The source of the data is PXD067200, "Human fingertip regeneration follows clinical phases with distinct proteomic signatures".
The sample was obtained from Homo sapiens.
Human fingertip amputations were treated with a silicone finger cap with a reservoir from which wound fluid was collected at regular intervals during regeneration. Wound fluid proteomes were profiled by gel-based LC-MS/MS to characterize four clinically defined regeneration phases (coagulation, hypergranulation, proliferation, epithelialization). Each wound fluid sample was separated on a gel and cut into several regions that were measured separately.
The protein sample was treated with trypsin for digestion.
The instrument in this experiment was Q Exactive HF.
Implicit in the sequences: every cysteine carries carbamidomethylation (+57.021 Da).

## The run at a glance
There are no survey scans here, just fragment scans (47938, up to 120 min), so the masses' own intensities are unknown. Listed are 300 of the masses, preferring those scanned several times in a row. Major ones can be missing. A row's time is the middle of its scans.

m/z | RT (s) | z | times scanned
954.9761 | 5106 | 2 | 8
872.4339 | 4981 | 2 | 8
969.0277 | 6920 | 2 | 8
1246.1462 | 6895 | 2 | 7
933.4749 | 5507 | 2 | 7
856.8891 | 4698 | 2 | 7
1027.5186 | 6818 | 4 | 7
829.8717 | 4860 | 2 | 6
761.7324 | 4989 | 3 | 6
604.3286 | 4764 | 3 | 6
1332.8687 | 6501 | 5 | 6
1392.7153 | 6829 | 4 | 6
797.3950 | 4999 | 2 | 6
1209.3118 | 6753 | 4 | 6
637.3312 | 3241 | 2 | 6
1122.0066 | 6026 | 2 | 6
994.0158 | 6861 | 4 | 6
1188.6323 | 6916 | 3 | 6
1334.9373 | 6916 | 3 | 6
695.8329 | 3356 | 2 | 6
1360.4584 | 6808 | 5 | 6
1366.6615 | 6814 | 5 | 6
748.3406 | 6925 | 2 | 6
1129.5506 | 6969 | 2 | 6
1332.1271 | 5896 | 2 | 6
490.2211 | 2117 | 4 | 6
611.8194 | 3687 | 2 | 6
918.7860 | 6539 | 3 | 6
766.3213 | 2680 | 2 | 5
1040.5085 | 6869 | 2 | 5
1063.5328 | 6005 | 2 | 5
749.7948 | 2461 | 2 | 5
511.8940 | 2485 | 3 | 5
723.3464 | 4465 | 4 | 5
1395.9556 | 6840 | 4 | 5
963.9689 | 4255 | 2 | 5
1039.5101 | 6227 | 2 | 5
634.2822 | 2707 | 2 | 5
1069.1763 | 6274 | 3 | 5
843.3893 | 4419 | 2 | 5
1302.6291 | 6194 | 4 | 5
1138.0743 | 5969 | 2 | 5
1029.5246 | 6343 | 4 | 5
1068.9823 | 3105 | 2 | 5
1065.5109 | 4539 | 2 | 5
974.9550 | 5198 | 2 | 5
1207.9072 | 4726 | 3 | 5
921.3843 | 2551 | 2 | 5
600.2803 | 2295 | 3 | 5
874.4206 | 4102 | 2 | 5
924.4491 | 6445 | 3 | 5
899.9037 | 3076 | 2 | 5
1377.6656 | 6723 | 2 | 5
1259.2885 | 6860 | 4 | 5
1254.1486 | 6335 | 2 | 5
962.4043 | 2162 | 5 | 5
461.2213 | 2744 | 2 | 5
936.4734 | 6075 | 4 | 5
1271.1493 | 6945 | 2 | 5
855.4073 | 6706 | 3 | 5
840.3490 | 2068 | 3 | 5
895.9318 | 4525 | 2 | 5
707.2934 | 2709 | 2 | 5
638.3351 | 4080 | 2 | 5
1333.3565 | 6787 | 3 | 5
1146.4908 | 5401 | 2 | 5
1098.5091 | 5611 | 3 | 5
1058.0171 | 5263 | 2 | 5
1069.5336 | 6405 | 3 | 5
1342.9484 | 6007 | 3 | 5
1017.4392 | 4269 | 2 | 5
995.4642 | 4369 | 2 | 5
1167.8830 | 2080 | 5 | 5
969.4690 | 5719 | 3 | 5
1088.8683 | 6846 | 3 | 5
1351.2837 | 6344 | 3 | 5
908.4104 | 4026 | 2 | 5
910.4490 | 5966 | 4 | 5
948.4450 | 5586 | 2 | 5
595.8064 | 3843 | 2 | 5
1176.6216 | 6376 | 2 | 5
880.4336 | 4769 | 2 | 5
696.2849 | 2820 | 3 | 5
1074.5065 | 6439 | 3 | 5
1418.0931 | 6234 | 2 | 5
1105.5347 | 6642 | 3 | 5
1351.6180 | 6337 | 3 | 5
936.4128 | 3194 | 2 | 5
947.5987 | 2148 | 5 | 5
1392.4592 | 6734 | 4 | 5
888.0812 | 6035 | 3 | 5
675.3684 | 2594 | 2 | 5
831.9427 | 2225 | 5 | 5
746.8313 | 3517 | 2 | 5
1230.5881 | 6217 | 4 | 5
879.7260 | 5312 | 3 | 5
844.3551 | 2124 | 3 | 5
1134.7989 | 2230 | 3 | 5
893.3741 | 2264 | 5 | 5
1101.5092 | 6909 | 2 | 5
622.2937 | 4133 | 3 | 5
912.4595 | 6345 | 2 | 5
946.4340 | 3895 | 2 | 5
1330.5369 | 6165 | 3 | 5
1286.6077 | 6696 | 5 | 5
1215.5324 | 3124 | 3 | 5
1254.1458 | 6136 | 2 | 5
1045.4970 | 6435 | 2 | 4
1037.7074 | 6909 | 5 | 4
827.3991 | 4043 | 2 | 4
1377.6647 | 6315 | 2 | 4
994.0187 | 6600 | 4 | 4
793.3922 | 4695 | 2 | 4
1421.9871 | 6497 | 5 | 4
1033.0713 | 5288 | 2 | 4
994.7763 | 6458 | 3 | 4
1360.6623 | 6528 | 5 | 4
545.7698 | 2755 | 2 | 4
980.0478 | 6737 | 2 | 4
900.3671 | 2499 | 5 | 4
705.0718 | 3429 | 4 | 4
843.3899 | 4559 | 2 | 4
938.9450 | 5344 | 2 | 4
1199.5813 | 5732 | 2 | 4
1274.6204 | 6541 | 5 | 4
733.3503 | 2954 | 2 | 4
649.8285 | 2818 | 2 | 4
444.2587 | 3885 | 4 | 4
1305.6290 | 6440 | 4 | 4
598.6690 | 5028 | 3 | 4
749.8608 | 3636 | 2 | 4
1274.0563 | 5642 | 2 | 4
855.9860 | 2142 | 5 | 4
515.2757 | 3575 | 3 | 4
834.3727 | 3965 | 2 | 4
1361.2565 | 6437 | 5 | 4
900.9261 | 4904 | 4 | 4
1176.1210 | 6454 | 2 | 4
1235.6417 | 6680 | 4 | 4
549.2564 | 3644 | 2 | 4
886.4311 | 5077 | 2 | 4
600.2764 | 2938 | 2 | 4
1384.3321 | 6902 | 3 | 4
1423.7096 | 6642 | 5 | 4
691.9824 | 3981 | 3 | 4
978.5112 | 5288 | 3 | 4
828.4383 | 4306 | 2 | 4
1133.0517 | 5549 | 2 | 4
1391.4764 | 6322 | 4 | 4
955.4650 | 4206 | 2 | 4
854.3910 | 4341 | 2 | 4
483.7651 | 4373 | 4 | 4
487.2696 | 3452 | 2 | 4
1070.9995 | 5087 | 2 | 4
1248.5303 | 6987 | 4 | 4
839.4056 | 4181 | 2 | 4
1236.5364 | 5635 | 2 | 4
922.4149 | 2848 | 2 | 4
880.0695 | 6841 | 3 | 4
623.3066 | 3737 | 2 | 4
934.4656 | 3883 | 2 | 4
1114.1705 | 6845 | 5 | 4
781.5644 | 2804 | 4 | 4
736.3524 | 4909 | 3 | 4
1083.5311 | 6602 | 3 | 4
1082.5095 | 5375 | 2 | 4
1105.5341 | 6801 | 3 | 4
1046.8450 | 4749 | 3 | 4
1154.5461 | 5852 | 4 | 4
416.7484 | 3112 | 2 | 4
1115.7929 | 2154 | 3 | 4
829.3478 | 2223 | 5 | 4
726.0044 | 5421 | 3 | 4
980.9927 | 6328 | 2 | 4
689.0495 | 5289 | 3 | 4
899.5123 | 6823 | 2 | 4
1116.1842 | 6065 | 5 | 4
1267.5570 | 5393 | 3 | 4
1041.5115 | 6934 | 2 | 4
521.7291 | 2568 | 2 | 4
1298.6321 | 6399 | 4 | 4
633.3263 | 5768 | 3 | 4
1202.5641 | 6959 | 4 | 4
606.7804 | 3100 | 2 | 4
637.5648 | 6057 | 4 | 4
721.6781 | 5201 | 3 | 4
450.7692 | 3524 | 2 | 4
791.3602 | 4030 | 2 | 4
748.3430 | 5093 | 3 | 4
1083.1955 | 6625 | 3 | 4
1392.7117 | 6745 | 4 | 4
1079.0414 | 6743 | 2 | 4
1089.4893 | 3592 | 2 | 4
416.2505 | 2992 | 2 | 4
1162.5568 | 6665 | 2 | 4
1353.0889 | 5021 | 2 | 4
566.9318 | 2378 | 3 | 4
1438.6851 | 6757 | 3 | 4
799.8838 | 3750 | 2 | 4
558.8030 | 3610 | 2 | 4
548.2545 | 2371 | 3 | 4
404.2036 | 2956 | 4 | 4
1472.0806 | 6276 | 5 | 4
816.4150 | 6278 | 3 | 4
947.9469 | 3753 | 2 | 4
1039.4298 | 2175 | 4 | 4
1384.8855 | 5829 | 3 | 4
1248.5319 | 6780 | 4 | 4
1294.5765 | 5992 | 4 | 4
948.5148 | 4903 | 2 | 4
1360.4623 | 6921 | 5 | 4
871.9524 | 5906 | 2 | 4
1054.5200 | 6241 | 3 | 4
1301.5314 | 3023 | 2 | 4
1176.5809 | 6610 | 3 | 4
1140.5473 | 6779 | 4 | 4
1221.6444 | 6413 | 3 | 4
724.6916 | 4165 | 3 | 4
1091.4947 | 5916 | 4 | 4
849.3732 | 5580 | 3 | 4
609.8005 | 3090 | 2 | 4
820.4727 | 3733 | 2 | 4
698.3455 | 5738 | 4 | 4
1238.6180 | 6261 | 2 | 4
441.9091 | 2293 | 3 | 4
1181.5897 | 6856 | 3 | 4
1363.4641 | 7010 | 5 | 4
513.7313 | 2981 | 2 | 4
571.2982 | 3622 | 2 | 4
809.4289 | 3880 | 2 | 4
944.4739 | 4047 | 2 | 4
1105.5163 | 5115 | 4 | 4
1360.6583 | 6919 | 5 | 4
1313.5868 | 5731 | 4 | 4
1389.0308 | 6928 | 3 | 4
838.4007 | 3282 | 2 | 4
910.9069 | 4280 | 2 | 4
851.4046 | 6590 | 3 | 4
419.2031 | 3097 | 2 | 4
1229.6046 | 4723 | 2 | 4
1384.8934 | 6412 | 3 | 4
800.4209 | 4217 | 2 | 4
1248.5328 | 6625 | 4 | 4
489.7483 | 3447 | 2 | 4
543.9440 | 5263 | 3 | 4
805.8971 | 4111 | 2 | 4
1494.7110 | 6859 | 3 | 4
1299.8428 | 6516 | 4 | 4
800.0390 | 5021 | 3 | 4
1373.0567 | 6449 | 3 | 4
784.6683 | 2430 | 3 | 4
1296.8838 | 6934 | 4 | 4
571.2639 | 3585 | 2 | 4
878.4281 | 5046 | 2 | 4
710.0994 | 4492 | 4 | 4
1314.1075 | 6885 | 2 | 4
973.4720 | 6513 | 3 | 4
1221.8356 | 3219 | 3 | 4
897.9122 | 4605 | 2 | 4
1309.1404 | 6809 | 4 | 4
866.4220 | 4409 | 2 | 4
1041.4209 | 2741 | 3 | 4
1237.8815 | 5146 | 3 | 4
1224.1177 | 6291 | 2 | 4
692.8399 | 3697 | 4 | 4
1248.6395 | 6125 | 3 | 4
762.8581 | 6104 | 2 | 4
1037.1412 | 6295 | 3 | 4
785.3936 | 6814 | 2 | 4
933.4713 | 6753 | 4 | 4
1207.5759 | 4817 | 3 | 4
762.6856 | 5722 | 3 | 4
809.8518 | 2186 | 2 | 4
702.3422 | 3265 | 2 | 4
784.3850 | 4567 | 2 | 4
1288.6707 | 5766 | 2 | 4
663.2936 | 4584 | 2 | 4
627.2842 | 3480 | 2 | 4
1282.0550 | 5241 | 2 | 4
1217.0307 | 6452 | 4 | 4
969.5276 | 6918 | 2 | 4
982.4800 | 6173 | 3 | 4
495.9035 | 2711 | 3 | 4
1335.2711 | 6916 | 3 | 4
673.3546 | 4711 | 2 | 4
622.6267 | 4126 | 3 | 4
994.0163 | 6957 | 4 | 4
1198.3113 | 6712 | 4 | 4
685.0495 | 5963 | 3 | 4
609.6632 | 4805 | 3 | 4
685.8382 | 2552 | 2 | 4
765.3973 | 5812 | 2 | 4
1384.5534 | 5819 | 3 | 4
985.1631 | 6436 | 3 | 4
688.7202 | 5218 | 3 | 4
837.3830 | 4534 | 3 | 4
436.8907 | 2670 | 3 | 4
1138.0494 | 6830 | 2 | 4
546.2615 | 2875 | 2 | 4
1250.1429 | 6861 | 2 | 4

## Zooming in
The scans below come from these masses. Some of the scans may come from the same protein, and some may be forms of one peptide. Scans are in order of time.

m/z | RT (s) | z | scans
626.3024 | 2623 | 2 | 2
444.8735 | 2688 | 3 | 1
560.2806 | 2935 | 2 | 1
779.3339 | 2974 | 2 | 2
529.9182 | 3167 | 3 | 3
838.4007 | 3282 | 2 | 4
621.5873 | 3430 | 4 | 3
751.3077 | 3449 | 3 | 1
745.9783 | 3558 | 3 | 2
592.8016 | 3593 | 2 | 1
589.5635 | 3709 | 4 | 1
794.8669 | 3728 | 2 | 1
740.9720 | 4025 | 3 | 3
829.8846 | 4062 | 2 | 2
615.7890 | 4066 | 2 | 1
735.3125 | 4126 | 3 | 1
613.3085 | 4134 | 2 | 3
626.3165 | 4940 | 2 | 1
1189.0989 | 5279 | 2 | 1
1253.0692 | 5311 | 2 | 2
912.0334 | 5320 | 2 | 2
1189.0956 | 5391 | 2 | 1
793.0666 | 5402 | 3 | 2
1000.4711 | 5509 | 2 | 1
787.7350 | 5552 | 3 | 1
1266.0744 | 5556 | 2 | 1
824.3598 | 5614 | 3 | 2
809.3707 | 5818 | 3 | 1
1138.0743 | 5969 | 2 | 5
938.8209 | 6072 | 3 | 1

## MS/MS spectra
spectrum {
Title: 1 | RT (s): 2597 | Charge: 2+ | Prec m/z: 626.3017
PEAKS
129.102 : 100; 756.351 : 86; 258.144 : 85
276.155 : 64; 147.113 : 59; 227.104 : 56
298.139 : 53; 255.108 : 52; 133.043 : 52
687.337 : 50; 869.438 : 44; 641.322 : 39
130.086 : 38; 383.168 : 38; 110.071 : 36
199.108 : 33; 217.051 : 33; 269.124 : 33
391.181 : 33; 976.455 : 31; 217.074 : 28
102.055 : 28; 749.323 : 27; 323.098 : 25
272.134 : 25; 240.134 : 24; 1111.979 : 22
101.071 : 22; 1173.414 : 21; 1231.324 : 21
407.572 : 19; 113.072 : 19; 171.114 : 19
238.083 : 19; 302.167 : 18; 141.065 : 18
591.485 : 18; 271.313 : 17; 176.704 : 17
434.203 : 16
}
Proposed peptide: (+26.02)-NNQIDHIDEK (0.85)
Protein: Lumican (LUM, P51884)
Peak annotations: 129.102 (y1-H2O); 756.351 (y6); 258.144 (y2-H2O); 276.155 (y2); 147.113 (y1); 255.108 (b2); 869.438 (y7); 641.322 (y5); 130.086 (y1-NH3); 383.168 (b3); 110.071 (Imm-H); 391.181 (y3); 976.455 (b8); 102.055 (Imm-E); 101.071 (Imm-Q); 113.072 (a1); 238.083 (b2-NH3); 141.065 (b1)

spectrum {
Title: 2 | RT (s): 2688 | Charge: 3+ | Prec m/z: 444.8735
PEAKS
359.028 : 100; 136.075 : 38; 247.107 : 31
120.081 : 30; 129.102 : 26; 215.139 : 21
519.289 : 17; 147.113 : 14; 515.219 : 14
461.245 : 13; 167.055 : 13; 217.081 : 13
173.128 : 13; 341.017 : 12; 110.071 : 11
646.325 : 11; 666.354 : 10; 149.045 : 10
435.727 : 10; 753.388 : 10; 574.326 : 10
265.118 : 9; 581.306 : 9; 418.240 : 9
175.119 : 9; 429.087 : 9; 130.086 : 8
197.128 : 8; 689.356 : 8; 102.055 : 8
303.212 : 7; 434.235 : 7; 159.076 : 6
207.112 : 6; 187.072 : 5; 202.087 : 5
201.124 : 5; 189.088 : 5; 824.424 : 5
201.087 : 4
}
Proposed peptide: EYTDASFTN(+0.98)RK (0.85) / EYTDASFTNR(+0.98)K (0.05)
Protein: Ceruloplasmin (CP, P00450)
Peak annotations, taking the likeliest candidate: 136.075 (Imm-Y); 120.081 (Imm-F); 129.102 (y1-H2O); 519.289 (y4); 147.113 (y1); 666.354 (y5); 753.388 (y6); 265.118 (a2); 418.240 (y3); 130.086 (y1-NH3); 102.055 (a1); 303.212 (y2); 824.424 (y7)

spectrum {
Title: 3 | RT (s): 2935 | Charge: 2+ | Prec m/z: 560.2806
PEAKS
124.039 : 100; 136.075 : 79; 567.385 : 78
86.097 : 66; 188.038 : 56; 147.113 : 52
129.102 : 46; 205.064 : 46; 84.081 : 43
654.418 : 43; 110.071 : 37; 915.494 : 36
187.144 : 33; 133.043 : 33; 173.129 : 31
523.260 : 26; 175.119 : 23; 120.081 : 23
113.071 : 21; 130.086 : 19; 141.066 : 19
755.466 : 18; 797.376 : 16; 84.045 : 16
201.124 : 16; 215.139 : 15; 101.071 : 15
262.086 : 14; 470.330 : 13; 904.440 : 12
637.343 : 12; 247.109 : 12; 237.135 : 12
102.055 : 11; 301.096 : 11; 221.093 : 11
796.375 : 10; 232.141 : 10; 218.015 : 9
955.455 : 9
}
Proposed peptide: GM(+15.99)CTSPPLIK (0.99)
Protein: Coagulation factor XIII B chain (F13B, P05160)
Peak annotations: 567.385 (y5); 86.097 (Imm-L/I); 147.113 (y1); 129.102 (y1-H2O); 205.064 (b2); 84.081 (Imm-K-NH3); 654.418 (y6); 915.494 (y8); 133.043 (Imm-C(cam)); 523.260 (y9-NH3²⁺); 130.086 (y1-NH3); 141.066 (b2-CH4SO); 755.466 (y7); 470.330 (y4); 301.096 (b3-CH4SO)

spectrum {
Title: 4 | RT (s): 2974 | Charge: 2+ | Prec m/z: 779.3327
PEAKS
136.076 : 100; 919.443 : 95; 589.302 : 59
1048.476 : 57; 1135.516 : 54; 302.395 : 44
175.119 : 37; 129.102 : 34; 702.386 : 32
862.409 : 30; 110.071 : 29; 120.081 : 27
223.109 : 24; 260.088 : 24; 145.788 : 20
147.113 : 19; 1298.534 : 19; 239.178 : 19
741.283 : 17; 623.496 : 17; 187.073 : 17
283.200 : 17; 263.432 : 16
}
Proposed peptide: GDSYSEGCLGQTGAR (0.99)
Protein: Transmembrane protein 50A (TMEM50A, O95807)
Peak annotations: 136.076 (Imm-Y); 919.443 (y9); 589.302 (y6); 1048.476 (y10); 1135.516 (y11); 175.119 (y1); 702.386 (y7); 862.409 (y8); 260.088 (b3)

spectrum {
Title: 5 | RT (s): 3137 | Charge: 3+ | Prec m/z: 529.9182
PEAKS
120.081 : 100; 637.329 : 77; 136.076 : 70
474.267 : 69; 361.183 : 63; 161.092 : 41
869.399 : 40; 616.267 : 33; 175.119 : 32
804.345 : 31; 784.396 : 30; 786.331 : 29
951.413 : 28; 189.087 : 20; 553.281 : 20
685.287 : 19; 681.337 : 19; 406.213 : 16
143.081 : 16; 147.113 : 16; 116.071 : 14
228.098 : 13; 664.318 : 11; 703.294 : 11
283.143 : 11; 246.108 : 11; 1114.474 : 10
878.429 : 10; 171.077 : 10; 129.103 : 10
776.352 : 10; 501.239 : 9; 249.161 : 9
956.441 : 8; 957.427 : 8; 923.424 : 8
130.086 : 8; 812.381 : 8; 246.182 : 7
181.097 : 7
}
Proposed peptide: RQSEDSTFYLGER (0.99)
Protein: Ceruloplasmin (CP, P00450)
Peak annotations: 120.081 (Imm-F); 637.329 (y5); 136.076 (Imm-Y); 474.267 (y4); 361.183 (y3); 616.267 (b5); 175.119 (y1); 804.345 (b7); 784.396 (y6); 786.331 (b7-H2O); 951.413 (b8); 685.287 (b6-H2O); 703.294 (b6); 1114.474 (b9); 776.352 (a7); 501.239 (b4); 923.424 (a8); 181.097 (y3²⁺)
Probable second peptide in the scan: TSGMQFCVK [z=2] - 147.113 (y1); 189.087 (b2); 246.108 (b3); 246.182 (y2); 406.213 (y3); 553.281 (y4); 681.337 (y5); 812.381 (y6); 869.399 (y7)

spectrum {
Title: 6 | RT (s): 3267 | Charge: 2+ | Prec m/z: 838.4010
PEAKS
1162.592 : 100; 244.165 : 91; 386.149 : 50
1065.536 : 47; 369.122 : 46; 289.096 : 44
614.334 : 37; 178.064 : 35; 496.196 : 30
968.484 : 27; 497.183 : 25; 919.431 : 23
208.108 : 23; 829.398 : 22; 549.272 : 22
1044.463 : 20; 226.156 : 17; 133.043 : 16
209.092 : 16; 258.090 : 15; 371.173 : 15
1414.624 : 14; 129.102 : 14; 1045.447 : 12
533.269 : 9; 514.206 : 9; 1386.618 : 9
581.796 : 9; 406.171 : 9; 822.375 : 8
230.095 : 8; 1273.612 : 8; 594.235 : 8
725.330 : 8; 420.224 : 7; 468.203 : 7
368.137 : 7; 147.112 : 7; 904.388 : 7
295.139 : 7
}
Proposed peptide: QPCQPPPQEPCIPK (0.99)
Protein: Cornifin-A (SPRR1A, P35321) (or a close relative)
Peak annotations: 1162.592 (y10); 244.165 (y2); 386.149 (b3); 1065.536 (y9); 369.122 (b3-NH3); 289.096 (int CQ); 614.334 (y5); 496.196 (b4-H2O); 968.484 (y8); 497.183 (b4-NH3); 208.108 (b2-H2O); 829.398 (precursor-H2O²⁺); 1044.463 (b9-H2O); 226.156 (y2-H2O); 133.043 (Imm-C(cam)); 209.092 (b2-NH3); 258.090 (int PC); 371.173 (int PCI); 1414.624 (b12-H2O); 129.102 (y1-H2O); 1045.447 (b9-NH3); 533.269 (y9²⁺); 514.206 (b4); 581.796 (y10²⁺); 230.095 (int PC-CO); 1273.612 (y11-NH3); 594.235 (b5-NH3); 725.330 (int PQEPCI); 420.224 (int QPPP); 368.137 (b3-H2O); 147.112 (y1)

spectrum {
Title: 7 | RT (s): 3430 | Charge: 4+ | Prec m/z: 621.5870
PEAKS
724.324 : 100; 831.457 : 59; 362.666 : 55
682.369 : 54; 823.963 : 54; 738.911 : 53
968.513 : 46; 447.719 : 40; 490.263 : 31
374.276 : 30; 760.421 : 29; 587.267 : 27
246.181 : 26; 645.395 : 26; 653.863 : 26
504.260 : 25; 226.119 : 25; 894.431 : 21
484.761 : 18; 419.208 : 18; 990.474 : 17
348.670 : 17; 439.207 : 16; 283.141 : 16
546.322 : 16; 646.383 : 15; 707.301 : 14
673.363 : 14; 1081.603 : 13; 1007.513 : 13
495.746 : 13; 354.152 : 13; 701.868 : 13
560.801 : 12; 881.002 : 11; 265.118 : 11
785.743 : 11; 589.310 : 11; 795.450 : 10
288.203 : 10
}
Proposed peptide: KAEEEHLGILGPQLHADVGDKVK (0.99)
Protein: Ceruloplasmin (CP, P00450)
Peak annotations: 724.324 (b6); 831.457 (y8); 362.666 (b6²⁺); 682.369 (y13²⁺); 823.963 (y16²⁺); 738.911 (y14²⁺); 968.513 (y9); 447.719 (b8²⁺); 374.276 (y3); 760.421 (y7); 587.267 (b5); 246.181 (y2); 645.395 (y6); 653.863 (y12²⁺); 504.260 (b9²⁺); 226.119 (int PQ); 894.431 (b8); 484.761 (y9²⁺); 419.208 (b7²⁺); 439.207 (b8-NH3²⁺); 283.141 (int GPQ); 546.322 (y5); 707.301 (b6-NH3); 673.363 (y13-H2O²⁺); 1081.603 (y10); 1007.513 (b9); 495.746 (b9-NH3²⁺); 354.152 (b6-NH3²⁺); 701.868 (b13²⁺); 560.801 (b10²⁺); 785.743 (y22³⁺); 589.310 (b11²⁺); 795.450 (y15²⁺)

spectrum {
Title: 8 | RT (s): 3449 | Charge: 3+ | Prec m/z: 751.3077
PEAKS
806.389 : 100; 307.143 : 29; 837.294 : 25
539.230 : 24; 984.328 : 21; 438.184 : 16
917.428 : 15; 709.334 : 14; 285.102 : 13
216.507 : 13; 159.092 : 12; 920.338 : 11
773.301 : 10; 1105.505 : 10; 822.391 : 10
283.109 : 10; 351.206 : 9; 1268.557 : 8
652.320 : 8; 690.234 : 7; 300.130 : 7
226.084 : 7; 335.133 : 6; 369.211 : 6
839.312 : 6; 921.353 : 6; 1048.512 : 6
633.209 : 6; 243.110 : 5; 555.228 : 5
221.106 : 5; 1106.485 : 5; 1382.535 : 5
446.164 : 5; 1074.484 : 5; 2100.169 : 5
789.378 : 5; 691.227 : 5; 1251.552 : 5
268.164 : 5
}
Proposed peptide: M(+31.99)HSMNGFM(+15.99)YGNQPGLTMCK (0.45) / MHSM(+31.99)NGFM(+15.99)YGNQPGLTMCK (0.40)
Protein: Ceruloplasmin (CP, P00450)
Peak annotations, taking the likeliest candidate: 806.389 (y7); 307.143 (y2); 837.294 (b7); 539.230 (y4); 984.328 (b8); 438.184 (y3); 917.428 (y8-NH3); 709.334 (y6); 920.338 (b8-CH4SO); 1105.505 (y10); 1268.557 (y11); 652.320 (y5); 690.234 (b6); 300.130 (int GNQ); 335.133 (int YGN); 369.211 (int PGLT); 633.209 (b5); 243.110 (int NQ); 1251.552 (y11-NH3); 268.164 (int PGL)

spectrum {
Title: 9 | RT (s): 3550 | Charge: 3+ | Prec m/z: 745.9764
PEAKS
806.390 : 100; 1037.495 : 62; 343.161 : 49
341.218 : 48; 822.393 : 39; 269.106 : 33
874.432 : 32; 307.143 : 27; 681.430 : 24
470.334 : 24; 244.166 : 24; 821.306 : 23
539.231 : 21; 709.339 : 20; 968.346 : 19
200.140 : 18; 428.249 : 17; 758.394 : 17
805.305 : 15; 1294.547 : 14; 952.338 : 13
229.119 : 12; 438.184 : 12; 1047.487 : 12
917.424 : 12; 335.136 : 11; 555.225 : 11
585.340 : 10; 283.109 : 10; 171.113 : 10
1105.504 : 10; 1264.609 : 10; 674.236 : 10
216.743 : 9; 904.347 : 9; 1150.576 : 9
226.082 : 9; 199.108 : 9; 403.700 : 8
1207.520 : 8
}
Proposed peptide: MHSM(+15.99)NGFM(+15.99)YGNQPGLTMCK (0.98)
Protein: Ceruloplasmin (CP, P00450)
Peak annotations: 806.390 (y7); 269.106 (b2); 307.143 (y2); 821.306 (b7); 539.231 (y4); 709.339 (y6); 968.346 (b8); 438.184 (y3); 917.424 (y8-NH3); 335.136 (int YGN); 1105.504 (y10); 674.236 (b6); 904.347 (b8-CH4SO); 403.700 (y7²⁺)
Probable second peptide in the scan: TPSCGDICNFPPK [z=2] - 199.108 (b2); 244.166 (y2); 341.218 (y3); 1047.487 (y9); 1207.520 (y10); 1294.547 (y11)

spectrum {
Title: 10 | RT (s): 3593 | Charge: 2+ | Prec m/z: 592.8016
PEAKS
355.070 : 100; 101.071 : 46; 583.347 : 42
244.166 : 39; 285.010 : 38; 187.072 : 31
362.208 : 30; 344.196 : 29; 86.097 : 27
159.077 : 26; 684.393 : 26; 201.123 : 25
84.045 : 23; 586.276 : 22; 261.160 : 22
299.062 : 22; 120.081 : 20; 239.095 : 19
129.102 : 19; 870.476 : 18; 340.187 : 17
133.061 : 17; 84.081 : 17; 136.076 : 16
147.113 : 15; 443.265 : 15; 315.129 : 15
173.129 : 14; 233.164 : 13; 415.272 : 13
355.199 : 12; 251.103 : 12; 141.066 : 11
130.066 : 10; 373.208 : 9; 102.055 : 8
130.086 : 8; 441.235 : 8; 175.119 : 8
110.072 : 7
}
Proposed peptide: GEQWTPIEPK (0.99)
Protein: Cytochrome b-245 light chain (CYBA, P13498)
Peak annotations: 101.071 (Imm-Q); 583.347 (y5); 244.166 (y2); 187.072 (b2); 86.097 (Imm-L/I); 159.077 (a2); 684.393 (y6); 84.045 (Imm-E-H2O); 129.102 (y1-H2O); 870.476 (y7); 340.187 (int PIE); 84.081 (Imm-K-NH3); 147.113 (y1); 315.129 (b3); 355.199 (y3-H2O); 373.208 (y3); 102.055 (Imm-E); 130.086 (y1-NH3); 441.235 (int TPIE)

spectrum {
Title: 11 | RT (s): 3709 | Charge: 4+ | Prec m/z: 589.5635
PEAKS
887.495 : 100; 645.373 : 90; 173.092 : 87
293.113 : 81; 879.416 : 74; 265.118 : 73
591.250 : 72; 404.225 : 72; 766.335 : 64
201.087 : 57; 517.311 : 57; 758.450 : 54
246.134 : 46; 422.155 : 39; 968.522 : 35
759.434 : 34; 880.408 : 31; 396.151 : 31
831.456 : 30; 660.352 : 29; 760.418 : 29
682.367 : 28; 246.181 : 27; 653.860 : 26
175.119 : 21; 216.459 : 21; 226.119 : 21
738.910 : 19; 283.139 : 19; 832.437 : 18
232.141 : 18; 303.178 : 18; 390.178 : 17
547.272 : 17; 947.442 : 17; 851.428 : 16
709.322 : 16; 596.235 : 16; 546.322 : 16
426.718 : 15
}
Relative to scan 7, this peptide measures about 128.09 Da lighter. Shared peaks include that scan's y2, y5, y7, y8, y9, y12²⁺, y13²⁺ and y14²⁺. Moved by the same mass: that scan's b6 to 596.235 (b5 here), b8 to 766.335 (b7 here), b9 to 879.416 (b8 here).
Proposed peptide: AEEEHLGILGPQLHADVGDKVK (0.99)
Protein: Ceruloplasmin (CP, P00450)
Peak annotations: 173.092 (a2); 879.416 (b8); 766.335 (b7); 201.087 (b2); 968.522 (y9); 396.151 (int EEH); 831.456 (y8); 760.418 (y7); 682.367 (y13²⁺); 246.181 (y2); 653.860 (y12²⁺); 738.910 (y14²⁺); 283.139 (int GPQ); 851.428 (a8); 709.322 (b6); 596.235 (b5); 546.322 (y5)

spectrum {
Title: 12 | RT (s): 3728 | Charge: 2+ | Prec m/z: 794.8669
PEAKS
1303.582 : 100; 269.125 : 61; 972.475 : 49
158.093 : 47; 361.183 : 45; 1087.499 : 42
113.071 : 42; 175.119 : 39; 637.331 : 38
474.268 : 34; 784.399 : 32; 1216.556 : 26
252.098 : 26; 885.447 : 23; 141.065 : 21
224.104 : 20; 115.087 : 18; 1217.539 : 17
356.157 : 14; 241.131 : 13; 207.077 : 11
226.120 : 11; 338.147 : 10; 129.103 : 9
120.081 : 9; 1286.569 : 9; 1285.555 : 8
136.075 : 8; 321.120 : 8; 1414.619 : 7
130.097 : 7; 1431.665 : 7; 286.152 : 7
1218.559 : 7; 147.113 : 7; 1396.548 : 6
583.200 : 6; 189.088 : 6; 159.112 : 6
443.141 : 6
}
Relative to scan 5, this peptide measures about 0.99 Da heavier. The peaks in common include scan 5's y1, y3, y4, y5 and y6.
Proposed peptide: R(+0.98)QSEDSTFYLGER (0.90)
Protein: Ceruloplasmin (CP, P00450)
Peak annotations: 1303.582 (y11); 269.125 (b2-NH3); 972.475 (y8); 158.093 (y1-NH3); 361.183 (y3); 1087.499 (y9); 175.119 (y1); 637.331 (y5); 474.268 (y4); 784.399 (y6); 1216.556 (y10); 885.447 (y7); 356.157 (b3-NH3); 120.081 (Imm-F); 1286.569 (y11-NH3); 1285.555 (b11); 136.075 (Imm-Y); 1414.619 (b12); 130.097 (a1); 286.152 (b2); 189.088 (int ST)

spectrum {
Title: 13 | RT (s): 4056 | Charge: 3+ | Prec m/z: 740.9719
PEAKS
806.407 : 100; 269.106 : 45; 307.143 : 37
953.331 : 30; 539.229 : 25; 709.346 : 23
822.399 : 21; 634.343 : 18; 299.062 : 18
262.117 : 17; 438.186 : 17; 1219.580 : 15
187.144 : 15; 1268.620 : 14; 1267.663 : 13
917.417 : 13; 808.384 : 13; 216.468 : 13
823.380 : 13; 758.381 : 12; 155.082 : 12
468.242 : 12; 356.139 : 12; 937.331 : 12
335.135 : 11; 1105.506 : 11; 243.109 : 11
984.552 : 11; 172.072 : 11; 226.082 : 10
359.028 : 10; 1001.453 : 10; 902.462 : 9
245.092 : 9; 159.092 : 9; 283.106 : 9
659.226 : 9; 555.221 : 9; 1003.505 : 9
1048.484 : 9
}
Relative to scan 9, this peptide measures about 15.01 Da lighter. Shared peaks include scan 9's b2, y2, y3, y4, y6 and y10. Shifted by that mass: scan 9's b6 to 659.226, b8 to 953.331.
Proposed peptide: MHSMN(+0.98)GFM(+15.99)YGNQPGLTMCK (0.90)
Protein: Ceruloplasmin (CP, P00450)
Peak annotations: 269.106 (b2); 307.143 (y2); 953.331 (b8); 539.229 (y4); 709.346 (y6); 438.186 (y3); 917.417 (y8-NH3); 356.139 (b3); 335.135 (int YGN); 1105.506 (y10); 659.226 (b6); 1048.484 (y9)

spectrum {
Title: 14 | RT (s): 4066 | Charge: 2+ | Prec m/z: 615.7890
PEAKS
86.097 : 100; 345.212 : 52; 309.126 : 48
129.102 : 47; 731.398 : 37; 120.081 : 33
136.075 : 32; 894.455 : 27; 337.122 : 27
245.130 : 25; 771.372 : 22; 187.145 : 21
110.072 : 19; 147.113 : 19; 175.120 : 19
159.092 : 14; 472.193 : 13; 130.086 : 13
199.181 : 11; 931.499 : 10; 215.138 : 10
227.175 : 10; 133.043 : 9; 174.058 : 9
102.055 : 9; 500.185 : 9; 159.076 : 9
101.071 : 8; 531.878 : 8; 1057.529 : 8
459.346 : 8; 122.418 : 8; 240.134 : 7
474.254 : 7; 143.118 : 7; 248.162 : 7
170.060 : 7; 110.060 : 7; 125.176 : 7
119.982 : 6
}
Proposed peptide: (+42.01)-MYYSAVEPTK (0.90)
Protein: Ceruloplasmin (CP, P00450)
Peak annotations: 345.212 (y3); 309.126 (a2); 129.102 (y1-H2O); 731.398 (y7); 136.075 (Imm-Y); 894.455 (y8); 337.122 (b2); 147.113 (y1); 472.193 (a3); 130.086 (y1-NH3); 174.058 (b1); 102.055 (Imm-E); 500.185 (b3); 159.076 (int SA); 1057.529 (y9); 474.254 (y4); 248.162 (y2)

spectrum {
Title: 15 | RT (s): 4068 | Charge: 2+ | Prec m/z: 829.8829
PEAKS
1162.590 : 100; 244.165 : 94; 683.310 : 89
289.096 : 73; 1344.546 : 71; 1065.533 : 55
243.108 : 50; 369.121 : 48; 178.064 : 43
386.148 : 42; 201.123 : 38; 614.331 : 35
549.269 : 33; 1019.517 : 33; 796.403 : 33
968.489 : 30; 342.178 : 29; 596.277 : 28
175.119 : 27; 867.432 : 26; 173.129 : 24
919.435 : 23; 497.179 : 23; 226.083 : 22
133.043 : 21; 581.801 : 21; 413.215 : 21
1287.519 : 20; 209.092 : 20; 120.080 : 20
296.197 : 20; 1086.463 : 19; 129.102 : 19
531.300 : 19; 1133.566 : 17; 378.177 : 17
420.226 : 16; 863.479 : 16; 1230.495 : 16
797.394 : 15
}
Against scan 6, the neutral mass is about 17.04 Da lighter. The peaks in common include scan 6's y2, y5, y8, y9, y10 and y10²⁺. Shifted by that mass: scan 6's b3 to 369.121, b4 to 497.179.
Proposed peptide: (-17.03)-QPCQPPPQEPCIPK (0.90)
Protein: Cornifin-A (SPRR1A, P35321) (or a close relative)
Peak annotations: 1162.590 (y10); 244.165 (y2); 1065.533 (y9); 369.121 (b3); 386.148 (int PCQ); 614.331 (y5); 549.269 (int PPPQE); 968.489 (y8); 497.179 (b4); 133.043 (Imm-C(cam)); 581.801 (y10²⁺); 209.092 (b2); 129.102 (y1-H2O); 420.226 (int QPPP)

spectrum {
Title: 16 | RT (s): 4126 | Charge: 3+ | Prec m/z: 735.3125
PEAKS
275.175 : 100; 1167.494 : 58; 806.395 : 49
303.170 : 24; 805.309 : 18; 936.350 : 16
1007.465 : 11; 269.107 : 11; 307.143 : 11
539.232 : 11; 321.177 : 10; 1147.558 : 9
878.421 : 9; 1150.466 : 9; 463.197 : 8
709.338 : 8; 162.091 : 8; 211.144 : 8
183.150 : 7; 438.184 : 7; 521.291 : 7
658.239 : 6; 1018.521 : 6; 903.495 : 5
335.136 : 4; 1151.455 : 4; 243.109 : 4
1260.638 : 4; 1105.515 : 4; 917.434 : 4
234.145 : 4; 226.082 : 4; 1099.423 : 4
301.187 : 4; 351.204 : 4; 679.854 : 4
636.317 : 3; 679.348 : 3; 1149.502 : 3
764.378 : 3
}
Relative to scan 9, the neutral mass is about 31.99 Da lighter. Recurring here: scan 9's b2, y2, y3, y4, y6, y7 and y10. Shifted by that mass: that scan's b8 to 936.350.
Proposed peptide: MHSMNGFMYGNQPGLTMCK (0.99)
Protein: Ceruloplasmin (CP, P00450)
Peak annotations: 806.395 (y7); 805.309 (b7); 936.350 (b8); 269.107 (b2); 307.143 (y2); 539.232 (y4); 463.197 (int YGNQ); 709.338 (y6); 438.184 (y3); 658.239 (b6); 335.136 (int YGN); 1105.515 (y10); 917.434 (y8-NH3); 1099.423 (b9)
Probable second peptide in the scan: IPIEDGSGEVVLSR [z=2] - 211.144 (b2); 903.495 (y9); 1018.521 (y10); 1147.558 (y11); 1260.638 (y12)

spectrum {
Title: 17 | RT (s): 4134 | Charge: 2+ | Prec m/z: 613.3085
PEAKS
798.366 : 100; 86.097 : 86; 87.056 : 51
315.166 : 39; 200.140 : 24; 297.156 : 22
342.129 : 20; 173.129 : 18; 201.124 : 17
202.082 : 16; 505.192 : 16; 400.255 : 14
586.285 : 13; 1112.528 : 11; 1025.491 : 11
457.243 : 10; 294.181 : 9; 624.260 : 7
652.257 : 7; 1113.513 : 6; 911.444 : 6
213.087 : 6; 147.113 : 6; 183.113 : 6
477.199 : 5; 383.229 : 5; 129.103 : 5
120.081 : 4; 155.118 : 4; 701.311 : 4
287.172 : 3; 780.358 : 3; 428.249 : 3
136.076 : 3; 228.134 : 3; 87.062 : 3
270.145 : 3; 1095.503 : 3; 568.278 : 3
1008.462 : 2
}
Proposed peptide: ISNIPDEYFK (0.99)
Protein: Lumican (LUM, P51884)
Peak annotations: 798.366 (y6); 86.097 (Imm-L/I); 87.056 (Imm-N); 315.166 (b3); 200.140 (int NI-CO); 297.156 (b3-H2O); 342.129 (int PDE); 173.129 (a2); 201.124 (b2); 202.082 (int SN); 505.192 (int PDEY); 400.255 (a4); 586.285 (y4); 1112.528 (y9); 1025.491 (y8); 457.243 (y3); 294.181 (y2); 652.257 (int PDEYF); 911.444 (y7); 213.087 (int PD); 147.113 (y1); 183.113 (b2-H2O); 129.103 (y1-H2O); 120.081 (Imm-F); 701.311 (y5); 287.172 (a3); 780.358 (y6-H2O); 428.249 (b4); 136.076 (Imm-Y); 228.134 (int NI); 1095.503 (y9-NH3); 568.278 (y4-H2O); 1008.462 (y8-NH3)

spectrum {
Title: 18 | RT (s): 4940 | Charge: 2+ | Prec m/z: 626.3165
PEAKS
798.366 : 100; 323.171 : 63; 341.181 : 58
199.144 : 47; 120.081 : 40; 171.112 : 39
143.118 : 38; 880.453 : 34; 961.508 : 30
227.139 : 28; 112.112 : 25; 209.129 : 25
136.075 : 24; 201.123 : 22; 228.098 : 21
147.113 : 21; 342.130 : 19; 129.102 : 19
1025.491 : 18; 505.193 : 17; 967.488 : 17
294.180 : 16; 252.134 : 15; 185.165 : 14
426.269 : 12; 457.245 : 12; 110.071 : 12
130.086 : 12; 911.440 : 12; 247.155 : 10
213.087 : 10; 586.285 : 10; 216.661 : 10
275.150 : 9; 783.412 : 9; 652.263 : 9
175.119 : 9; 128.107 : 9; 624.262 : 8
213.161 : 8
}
Against scan 17, this peptide measures about 26.02 Da heavier. The peaks in common include scan 17's y1, y2, y3, y4, y6, y7 and y8. Moved by the same mass: scan 17's b2 to 227.139, b3 to 341.181.
Proposed peptide: (+26.02)-ISNIPDEYFK (0.85)
Protein: Lumican (LUM, P51884)
Peak annotations: 798.366 (y6); 323.171 (b3-H2O); 341.181 (b3); 199.144 (a2); 120.081 (Imm-F); 227.139 (b2); 112.112 (a1); 209.129 (b2-H2O); 136.075 (Imm-Y); 147.113 (y1); 342.130 (int PDE); 129.102 (y1-H2O); 1025.491 (y8); 505.193 (int PDEY); 294.180 (y2); 457.245 (y3); 130.086 (y1-NH3); 911.440 (y7); 213.087 (int PD); 586.285 (y4); 652.263 (int PDEYF)

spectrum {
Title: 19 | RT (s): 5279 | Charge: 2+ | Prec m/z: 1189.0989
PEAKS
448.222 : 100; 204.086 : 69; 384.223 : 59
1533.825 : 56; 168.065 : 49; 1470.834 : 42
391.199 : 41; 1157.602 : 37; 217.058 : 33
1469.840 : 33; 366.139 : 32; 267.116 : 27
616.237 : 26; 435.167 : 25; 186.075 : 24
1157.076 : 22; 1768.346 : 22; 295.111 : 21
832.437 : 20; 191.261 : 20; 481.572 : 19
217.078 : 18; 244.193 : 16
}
Proposed peptide: MYYSAVEPTKDIFTGLIGPM(+15.99)K (0.90)
Protein: Ceruloplasmin (CP, P00450)
Peak annotations: 448.222 (y4); 384.223 (y4-CH4SO); 1533.825 (y14); 391.199 (y3); 267.116 (a2); 616.237 (b5); 295.111 (b2)

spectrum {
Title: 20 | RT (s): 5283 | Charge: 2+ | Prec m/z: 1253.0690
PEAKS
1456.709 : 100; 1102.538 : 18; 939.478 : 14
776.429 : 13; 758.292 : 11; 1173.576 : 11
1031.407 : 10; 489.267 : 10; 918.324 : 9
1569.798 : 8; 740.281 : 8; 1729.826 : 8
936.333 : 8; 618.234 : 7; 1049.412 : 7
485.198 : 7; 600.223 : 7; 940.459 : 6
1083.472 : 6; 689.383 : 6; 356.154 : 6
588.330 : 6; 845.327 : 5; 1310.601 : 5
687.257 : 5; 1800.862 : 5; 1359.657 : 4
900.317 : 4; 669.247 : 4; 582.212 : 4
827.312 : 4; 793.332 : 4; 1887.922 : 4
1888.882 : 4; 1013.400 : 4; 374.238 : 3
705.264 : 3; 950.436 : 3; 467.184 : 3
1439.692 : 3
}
Proposed peptide: SGAGTEDSACIPWAYYSTVDQVK (0.99)
Protein: Ceruloplasmin (CP, P00450)
Peak annotations: 1456.709 (y12); 1102.538 (y9); 939.478 (y8); 758.292 (b9-H2O); 1173.576 (y10); 1031.407 (b11-H2O); 489.267 (y4); 918.324 (b10-H2O); 1569.798 (y13); 1729.826 (y14); 936.333 (b10); 618.234 (b7); 1049.412 (b11); 485.198 (b6-H2O); 600.223 (b7-H2O); 689.383 (y6); 356.154 (b5-H2O); 588.330 (y5); 687.257 (b8-H2O); 1800.862 (y15); 1359.657 (y11); 374.238 (y3); 705.264 (b8); 1439.692 (y12-NH3)

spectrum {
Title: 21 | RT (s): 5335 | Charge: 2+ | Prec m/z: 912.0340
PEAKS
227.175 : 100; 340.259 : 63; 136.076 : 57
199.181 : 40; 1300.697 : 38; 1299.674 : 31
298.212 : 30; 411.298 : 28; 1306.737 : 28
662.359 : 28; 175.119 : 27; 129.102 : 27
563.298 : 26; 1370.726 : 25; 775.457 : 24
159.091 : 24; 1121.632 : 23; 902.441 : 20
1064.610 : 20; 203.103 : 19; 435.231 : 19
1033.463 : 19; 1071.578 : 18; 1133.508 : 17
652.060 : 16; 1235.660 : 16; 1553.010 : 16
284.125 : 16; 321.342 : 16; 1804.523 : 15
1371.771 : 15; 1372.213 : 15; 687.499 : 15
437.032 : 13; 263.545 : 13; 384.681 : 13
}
Proposed peptide: LIILANGGPQALVQIM(+15.99)R (0.99)
Protein: Junction plakoglobin (JUP, P14923)
Peak annotations: 227.175 (b2); 340.259 (b3); 199.181 (a2); 1299.674 (y12); 298.212 (int ILA); 411.298 (int IILA); 662.359 (y5); 175.119 (y1); 563.298 (y4); 1370.726 (y13); 775.457 (y6); 435.231 (y3); 1071.578 (y9)

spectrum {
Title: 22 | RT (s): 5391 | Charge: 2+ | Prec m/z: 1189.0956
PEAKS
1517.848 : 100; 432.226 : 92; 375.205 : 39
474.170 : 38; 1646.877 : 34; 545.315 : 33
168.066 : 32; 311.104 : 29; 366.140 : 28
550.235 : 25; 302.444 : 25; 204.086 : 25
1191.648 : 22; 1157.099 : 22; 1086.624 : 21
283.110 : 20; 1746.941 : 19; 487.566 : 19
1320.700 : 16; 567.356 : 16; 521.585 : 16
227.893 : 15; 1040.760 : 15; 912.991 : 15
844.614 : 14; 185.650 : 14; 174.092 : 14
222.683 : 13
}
Proposed peptide: M(+15.99)YYSAVEPTKDIFTGLIGPMK (0.90)
Protein: Ceruloplasmin (CP, P00450)
Peak annotations: 1517.848 (y14); 432.226 (y4); 375.205 (y3); 474.170 (b3); 1646.877 (y15); 545.315 (y5); 311.104 (b2); 1191.648 (y11); 1157.099 (precursor-CH4SO²⁺); 283.110 (a2)

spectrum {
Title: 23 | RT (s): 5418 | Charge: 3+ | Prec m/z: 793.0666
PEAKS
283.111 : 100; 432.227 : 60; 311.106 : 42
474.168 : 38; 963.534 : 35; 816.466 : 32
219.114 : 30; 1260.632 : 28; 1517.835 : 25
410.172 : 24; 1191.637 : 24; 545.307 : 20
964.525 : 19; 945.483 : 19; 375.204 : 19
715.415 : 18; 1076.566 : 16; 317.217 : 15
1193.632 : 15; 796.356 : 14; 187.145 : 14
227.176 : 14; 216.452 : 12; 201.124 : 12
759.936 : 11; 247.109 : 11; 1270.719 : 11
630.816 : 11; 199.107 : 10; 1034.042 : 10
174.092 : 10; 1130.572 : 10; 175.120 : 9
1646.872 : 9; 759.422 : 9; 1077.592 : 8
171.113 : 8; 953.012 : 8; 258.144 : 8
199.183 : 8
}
The same neutral mass as scan 22, at another charge and at about the same time. The peaks in common include that scan's b2, b3, y3, y4, y5, y11, y14 and y15.
Proposed peptide: M(+15.99)YYSAVEPTKDIFTGLIGPMK (0.99)
Protein: Ceruloplasmin (CP, P00450)
Peak annotations: 283.111 (a2); 432.227 (y4); 311.106 (b2); 474.168 (b3); 963.534 (y9); 816.466 (y8); 1517.835 (y14); 410.172 (b3-CH4SO); 1191.637 (y11); 545.307 (y5); 375.204 (y3); 715.415 (y7); 227.176 (int LI); 247.109 (b2-CH4SO); 199.107 (int PT); 1034.042 (y19²⁺); 1646.872 (y15); 759.422 (y14²⁺); 171.113 (int AV); 258.144 (int SAV)

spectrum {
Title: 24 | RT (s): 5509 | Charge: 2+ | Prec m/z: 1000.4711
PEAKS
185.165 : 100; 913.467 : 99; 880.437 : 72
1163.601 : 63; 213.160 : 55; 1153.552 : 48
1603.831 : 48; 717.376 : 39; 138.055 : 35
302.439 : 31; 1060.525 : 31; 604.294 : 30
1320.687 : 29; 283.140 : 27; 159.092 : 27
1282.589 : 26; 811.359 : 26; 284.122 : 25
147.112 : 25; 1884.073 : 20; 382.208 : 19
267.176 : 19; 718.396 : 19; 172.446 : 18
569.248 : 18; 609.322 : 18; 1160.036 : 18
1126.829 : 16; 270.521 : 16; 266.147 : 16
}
Proposed peptide: LVFDENESWYLDDNIK (0.90)
Protein: Ceruloplasmin (CP, P00450)
Peak annotations: 185.165 (a2); 880.437 (y7); 213.160 (b2); 1153.552 (y9); 717.376 (y6); 604.294 (b5); 159.092 (Imm-W); 1282.589 (y10); 147.112 (y1)

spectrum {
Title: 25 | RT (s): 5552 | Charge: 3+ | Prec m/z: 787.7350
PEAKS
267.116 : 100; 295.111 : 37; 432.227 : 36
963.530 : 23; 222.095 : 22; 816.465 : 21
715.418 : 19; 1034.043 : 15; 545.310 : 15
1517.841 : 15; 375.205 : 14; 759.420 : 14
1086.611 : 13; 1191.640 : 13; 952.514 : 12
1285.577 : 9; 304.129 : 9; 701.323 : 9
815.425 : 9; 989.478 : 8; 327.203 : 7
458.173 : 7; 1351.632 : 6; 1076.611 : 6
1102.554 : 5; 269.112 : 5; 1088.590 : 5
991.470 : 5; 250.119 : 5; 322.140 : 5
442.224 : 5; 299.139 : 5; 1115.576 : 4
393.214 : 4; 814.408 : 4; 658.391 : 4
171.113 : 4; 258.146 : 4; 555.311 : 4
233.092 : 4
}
Relative to scan 22, the neutral mass is about 15.99 Da lighter. Recurring here: scan 22's y3, y4, y5, y11 and y14. Moved by the same mass: scan 22's b2 to 295.111, b3 to 458.173.
Proposed peptide: MYYSAVEPTKDIFTGLIGPMK (0.99)
Protein: Ceruloplasmin (CP, P00450)
Peak annotations: 267.116 (a2); 295.111 (b2); 432.227 (y4); 963.530 (y9); 816.465 (y8); 715.418 (y7); 1034.043 (y19²⁺); 545.310 (y5); 1517.841 (y14); 375.205 (y3); 759.420 (y14²⁺); 1191.640 (y11); 952.514 (y18²⁺); 1285.577 (b11); 304.129 (int YSA-H2O); 815.425 (y15-NH3²⁺); 327.203 (int PTK); 458.173 (b3); 1076.611 (y10); 322.140 (int YSA); 1115.576 (y20²⁺); 658.391 (y6); 171.113 (int AV); 258.146 (int SAV); 555.311 (int PTKDI)

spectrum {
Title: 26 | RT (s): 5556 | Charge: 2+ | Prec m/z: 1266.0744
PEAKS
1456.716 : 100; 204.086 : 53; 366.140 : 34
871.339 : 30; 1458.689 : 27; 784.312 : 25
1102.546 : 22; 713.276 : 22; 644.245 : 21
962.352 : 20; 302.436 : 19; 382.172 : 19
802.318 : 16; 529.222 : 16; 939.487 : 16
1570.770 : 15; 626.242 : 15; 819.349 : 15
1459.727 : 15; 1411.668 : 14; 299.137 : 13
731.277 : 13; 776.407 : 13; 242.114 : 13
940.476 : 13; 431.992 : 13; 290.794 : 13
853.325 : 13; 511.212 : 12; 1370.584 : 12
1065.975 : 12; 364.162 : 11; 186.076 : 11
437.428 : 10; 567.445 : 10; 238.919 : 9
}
Against scan 20, the neutral mass is about 26.01 Da heavier. Shared peaks include that scan's y8, y9 and y12. Moved by the same mass: that scan's b7 to 644.245, b8 to 731.277, b10 to 962.352.
Proposed peptide: (+26.02)-SGAGTEDSACIPWAYYSTVDQVK (0.90)
Protein: Ceruloplasmin (CP, P00450)
Peak annotations: 1456.716 (y12); 784.312 (b9-H2O); 1102.546 (y9); 713.276 (b8-H2O); 644.245 (b7); 962.352 (b10); 382.172 (b5-H2O); 802.318 (b9); 529.222 (b6); 939.487 (y8); 626.242 (b7-H2O); 299.137 (b4); 731.277 (b8); 776.407 (y7); 242.114 (b3); 511.212 (b6-H2O)

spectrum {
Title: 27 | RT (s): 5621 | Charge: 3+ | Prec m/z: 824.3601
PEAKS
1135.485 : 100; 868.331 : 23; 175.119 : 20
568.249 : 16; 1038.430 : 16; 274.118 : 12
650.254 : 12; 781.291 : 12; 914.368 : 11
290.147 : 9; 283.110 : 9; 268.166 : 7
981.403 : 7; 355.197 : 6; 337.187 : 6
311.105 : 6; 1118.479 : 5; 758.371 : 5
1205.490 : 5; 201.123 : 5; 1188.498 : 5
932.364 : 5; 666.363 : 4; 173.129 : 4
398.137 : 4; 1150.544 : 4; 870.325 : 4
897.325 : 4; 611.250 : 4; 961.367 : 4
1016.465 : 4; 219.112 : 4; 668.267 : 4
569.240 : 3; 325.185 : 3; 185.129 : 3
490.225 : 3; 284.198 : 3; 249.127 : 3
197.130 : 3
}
Proposed peptide: M(+15.99)YSVNGYTFGSLPGLSMCAEDR (0.99)
Protein: Ceruloplasmin (CP, P00450)
Peak annotations: 1135.485 (y10); 868.331 (y7); 175.119 (y1); 568.249 (y10²⁺); 1038.430 (y9); 650.254 (y5); 781.291 (y6); 914.368 (b8-H2O); 290.147 (y2); 283.110 (a2); 268.166 (int LPG); 981.403 (y8); 355.197 (int GSLP); 311.105 (b2); 1118.479 (b10-H2O); 1205.490 (b11-H2O); 201.123 (int SL); 932.364 (b8); 173.129 (int SL-CO); 398.137 (b3); 611.250 (b5); 668.267 (b6); 490.225 (y4)

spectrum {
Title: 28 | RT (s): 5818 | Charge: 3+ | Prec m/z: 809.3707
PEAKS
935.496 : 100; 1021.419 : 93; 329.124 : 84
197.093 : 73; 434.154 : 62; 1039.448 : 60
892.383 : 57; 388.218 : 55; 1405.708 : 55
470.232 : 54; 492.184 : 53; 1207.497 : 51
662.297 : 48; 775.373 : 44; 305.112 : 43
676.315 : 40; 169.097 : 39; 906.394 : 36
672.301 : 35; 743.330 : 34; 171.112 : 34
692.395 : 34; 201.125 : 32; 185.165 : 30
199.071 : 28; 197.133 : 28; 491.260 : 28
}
Proposed peptide: (+27.99)-HYYIGIIETTWDYASDHGEK (0.80)
Protein: Ceruloplasmin (CP, P00450), if the peptide is right
Peak annotations: 1021.419 (y9); 329.124 (b2); 470.232 (y4); 492.184 (b3); 1207.497 (y10); 662.297 (b5); 775.373 (b6); 906.394 (y8); 672.301 (y6); 743.330 (y7)

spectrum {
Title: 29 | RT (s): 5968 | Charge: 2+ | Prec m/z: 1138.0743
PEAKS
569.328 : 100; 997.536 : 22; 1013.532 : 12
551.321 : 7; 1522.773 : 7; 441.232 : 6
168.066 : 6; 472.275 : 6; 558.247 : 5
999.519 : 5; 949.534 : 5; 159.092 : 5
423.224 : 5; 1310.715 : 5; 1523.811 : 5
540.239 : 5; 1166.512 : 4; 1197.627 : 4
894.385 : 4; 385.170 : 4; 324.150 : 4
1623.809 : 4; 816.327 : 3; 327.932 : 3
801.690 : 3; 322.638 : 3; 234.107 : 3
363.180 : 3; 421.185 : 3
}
Proposed peptide: GTEAAGAM(+15.99)FLEAIPMSIPPEVK (0.60)
Protein: Alpha-1-antitrypsin (SERPINA1, P01009), if the peptide is right
Peak annotations: 569.328 (y5); 997.536 (y9); 551.321 (y5-H2O); 472.275 (y4); 558.247 (b7); 423.224 (int PPEV); 540.239 (b7-H2O)

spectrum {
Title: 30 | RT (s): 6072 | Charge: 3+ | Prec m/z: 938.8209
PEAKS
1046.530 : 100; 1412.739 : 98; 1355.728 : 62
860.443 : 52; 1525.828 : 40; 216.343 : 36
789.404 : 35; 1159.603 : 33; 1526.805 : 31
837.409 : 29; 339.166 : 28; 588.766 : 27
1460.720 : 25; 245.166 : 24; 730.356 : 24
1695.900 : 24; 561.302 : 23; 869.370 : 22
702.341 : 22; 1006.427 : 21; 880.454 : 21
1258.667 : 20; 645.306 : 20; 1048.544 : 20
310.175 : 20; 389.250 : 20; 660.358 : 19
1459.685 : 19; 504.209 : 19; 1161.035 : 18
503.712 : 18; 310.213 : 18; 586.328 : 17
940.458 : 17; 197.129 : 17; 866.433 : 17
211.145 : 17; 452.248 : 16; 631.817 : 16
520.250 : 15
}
Proposed peptide: (+42.01)-ERGPEEEHLGILGPVIWAEVGDTIR (0.60)
Protein: Ceruloplasmin (CP, P00450), if the peptide is right
Peak annotations: 1046.530 (y9); 1412.739 (y13); 1355.728 (y12); 860.443 (y8); 1525.828 (y14); 789.404 (y7); 1159.603 (y10); 588.766 (b10²⁺); 730.356 (b13²⁺); 561.302 (y5); 869.370 (b7); 1006.427 (b8); 1258.667 (y11); 645.306 (b11²⁺); 389.250 (y3); 660.358 (y6); 504.209 (b8²⁺ isotope); 503.712 (b8²⁺); 310.213 (int PVI); 197.129 (int PV)

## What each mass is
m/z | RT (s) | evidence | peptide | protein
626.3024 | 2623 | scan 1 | (+26.02)-NNQIDHIDEK | LUM
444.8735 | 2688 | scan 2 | EYTDASFTN(+0.98)RK (site uncertain) | CP
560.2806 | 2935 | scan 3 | GM(+15.99)CTSPPLIK | F13B
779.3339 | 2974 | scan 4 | GDSYSEGCLGQTGAR | TMEM50A
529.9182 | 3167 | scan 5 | RQSEDSTFYLGER | CP
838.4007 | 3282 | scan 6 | QPCQPPPQEPCIPK | SPRR1A (or a close relative)
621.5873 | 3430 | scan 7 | KAEEEHLGILGPQLHADVGDKVK | CP
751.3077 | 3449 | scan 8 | M(+31.99)HSMNGFM(+15.99)YGNQPGLTMCK (site uncertain) | CP
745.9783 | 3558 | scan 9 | MHSM(+15.99)NGFM(+15.99)YGNQPGLTMCK | CP
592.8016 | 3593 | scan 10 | GEQWTPIEPK | CYBA
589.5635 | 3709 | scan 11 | AEEEHLGILGPQLHADVGDKVK | CP
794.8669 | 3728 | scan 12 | R(+0.98)QSEDSTFYLGER | CP
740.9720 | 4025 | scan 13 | MHSMN(+0.98)GFM(+15.99)YGNQPGLTMCK | CP
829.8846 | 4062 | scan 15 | (-17.03)-QPCQPPPQEPCIPK | SPRR1A (or a close relative)
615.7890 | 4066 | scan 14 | (+42.01)-MYYSAVEPTK | CP
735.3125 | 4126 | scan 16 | MHSMNGFMYGNQPGLTMCK | CP
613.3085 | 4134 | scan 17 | ISNIPDEYFK | LUM
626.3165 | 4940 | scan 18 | (+26.02)-ISNIPDEYFK | LUM
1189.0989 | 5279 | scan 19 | MYYSAVEPTKDIFTGLIGPM(+15.99)K | CP
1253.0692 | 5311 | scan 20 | SGAGTEDSACIPWAYYSTVDQVK | CP
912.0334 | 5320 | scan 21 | LIILANGGPQALVQIM(+15.99)R | JUP
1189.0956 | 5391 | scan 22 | M(+15.99)YYSAVEPTKDIFTGLIGPMK | CP
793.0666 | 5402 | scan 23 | M(+15.99)YYSAVEPTKDIFTGLIGPMK | CP
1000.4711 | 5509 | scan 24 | LVFDENESWYLDDNIK | CP
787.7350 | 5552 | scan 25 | MYYSAVEPTKDIFTGLIGPMK | CP
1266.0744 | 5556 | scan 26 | (+26.02)-SGAGTEDSACIPWAYYSTVDQVK | CP
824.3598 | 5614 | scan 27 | M(+15.99)YSVNGYTFGSLPGLSMCAEDR | CP
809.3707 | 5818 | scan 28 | (+27.99)-HYYIGIIETTWDYASDHGEK (uncertain) | CP, if the peptide is right
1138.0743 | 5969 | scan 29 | GTEAAGAM(+15.99)FLEAIPMSIPPEVK (uncertain) | SERPINA1, if the peptide is right
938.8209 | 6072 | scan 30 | (+42.01)-ERGPEEEHLGILGPVIWAEVGDTIR (uncertain) | CP, if the peptide is right

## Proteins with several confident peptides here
- Scans 1, 17 and 18: 2 peptides of Lumican (LUM, P51884). These scans cover residues 75-84 and 217-226 of its 338 residues.
- Scans 2, 5, 7, 8, 9, 11, 12, 13, 14, 16, 19, 20, 22, 23, 24, 25, 26 and 27: 10 peptides of Ceruloplasmin (CP, P00450). These scans cover residues 259-280, 427-437, 538-558, 620-638, 720-732, 799-821, 865-887 and 921-936 of its 1065 residues. Scans 28 and 30 may belong here too.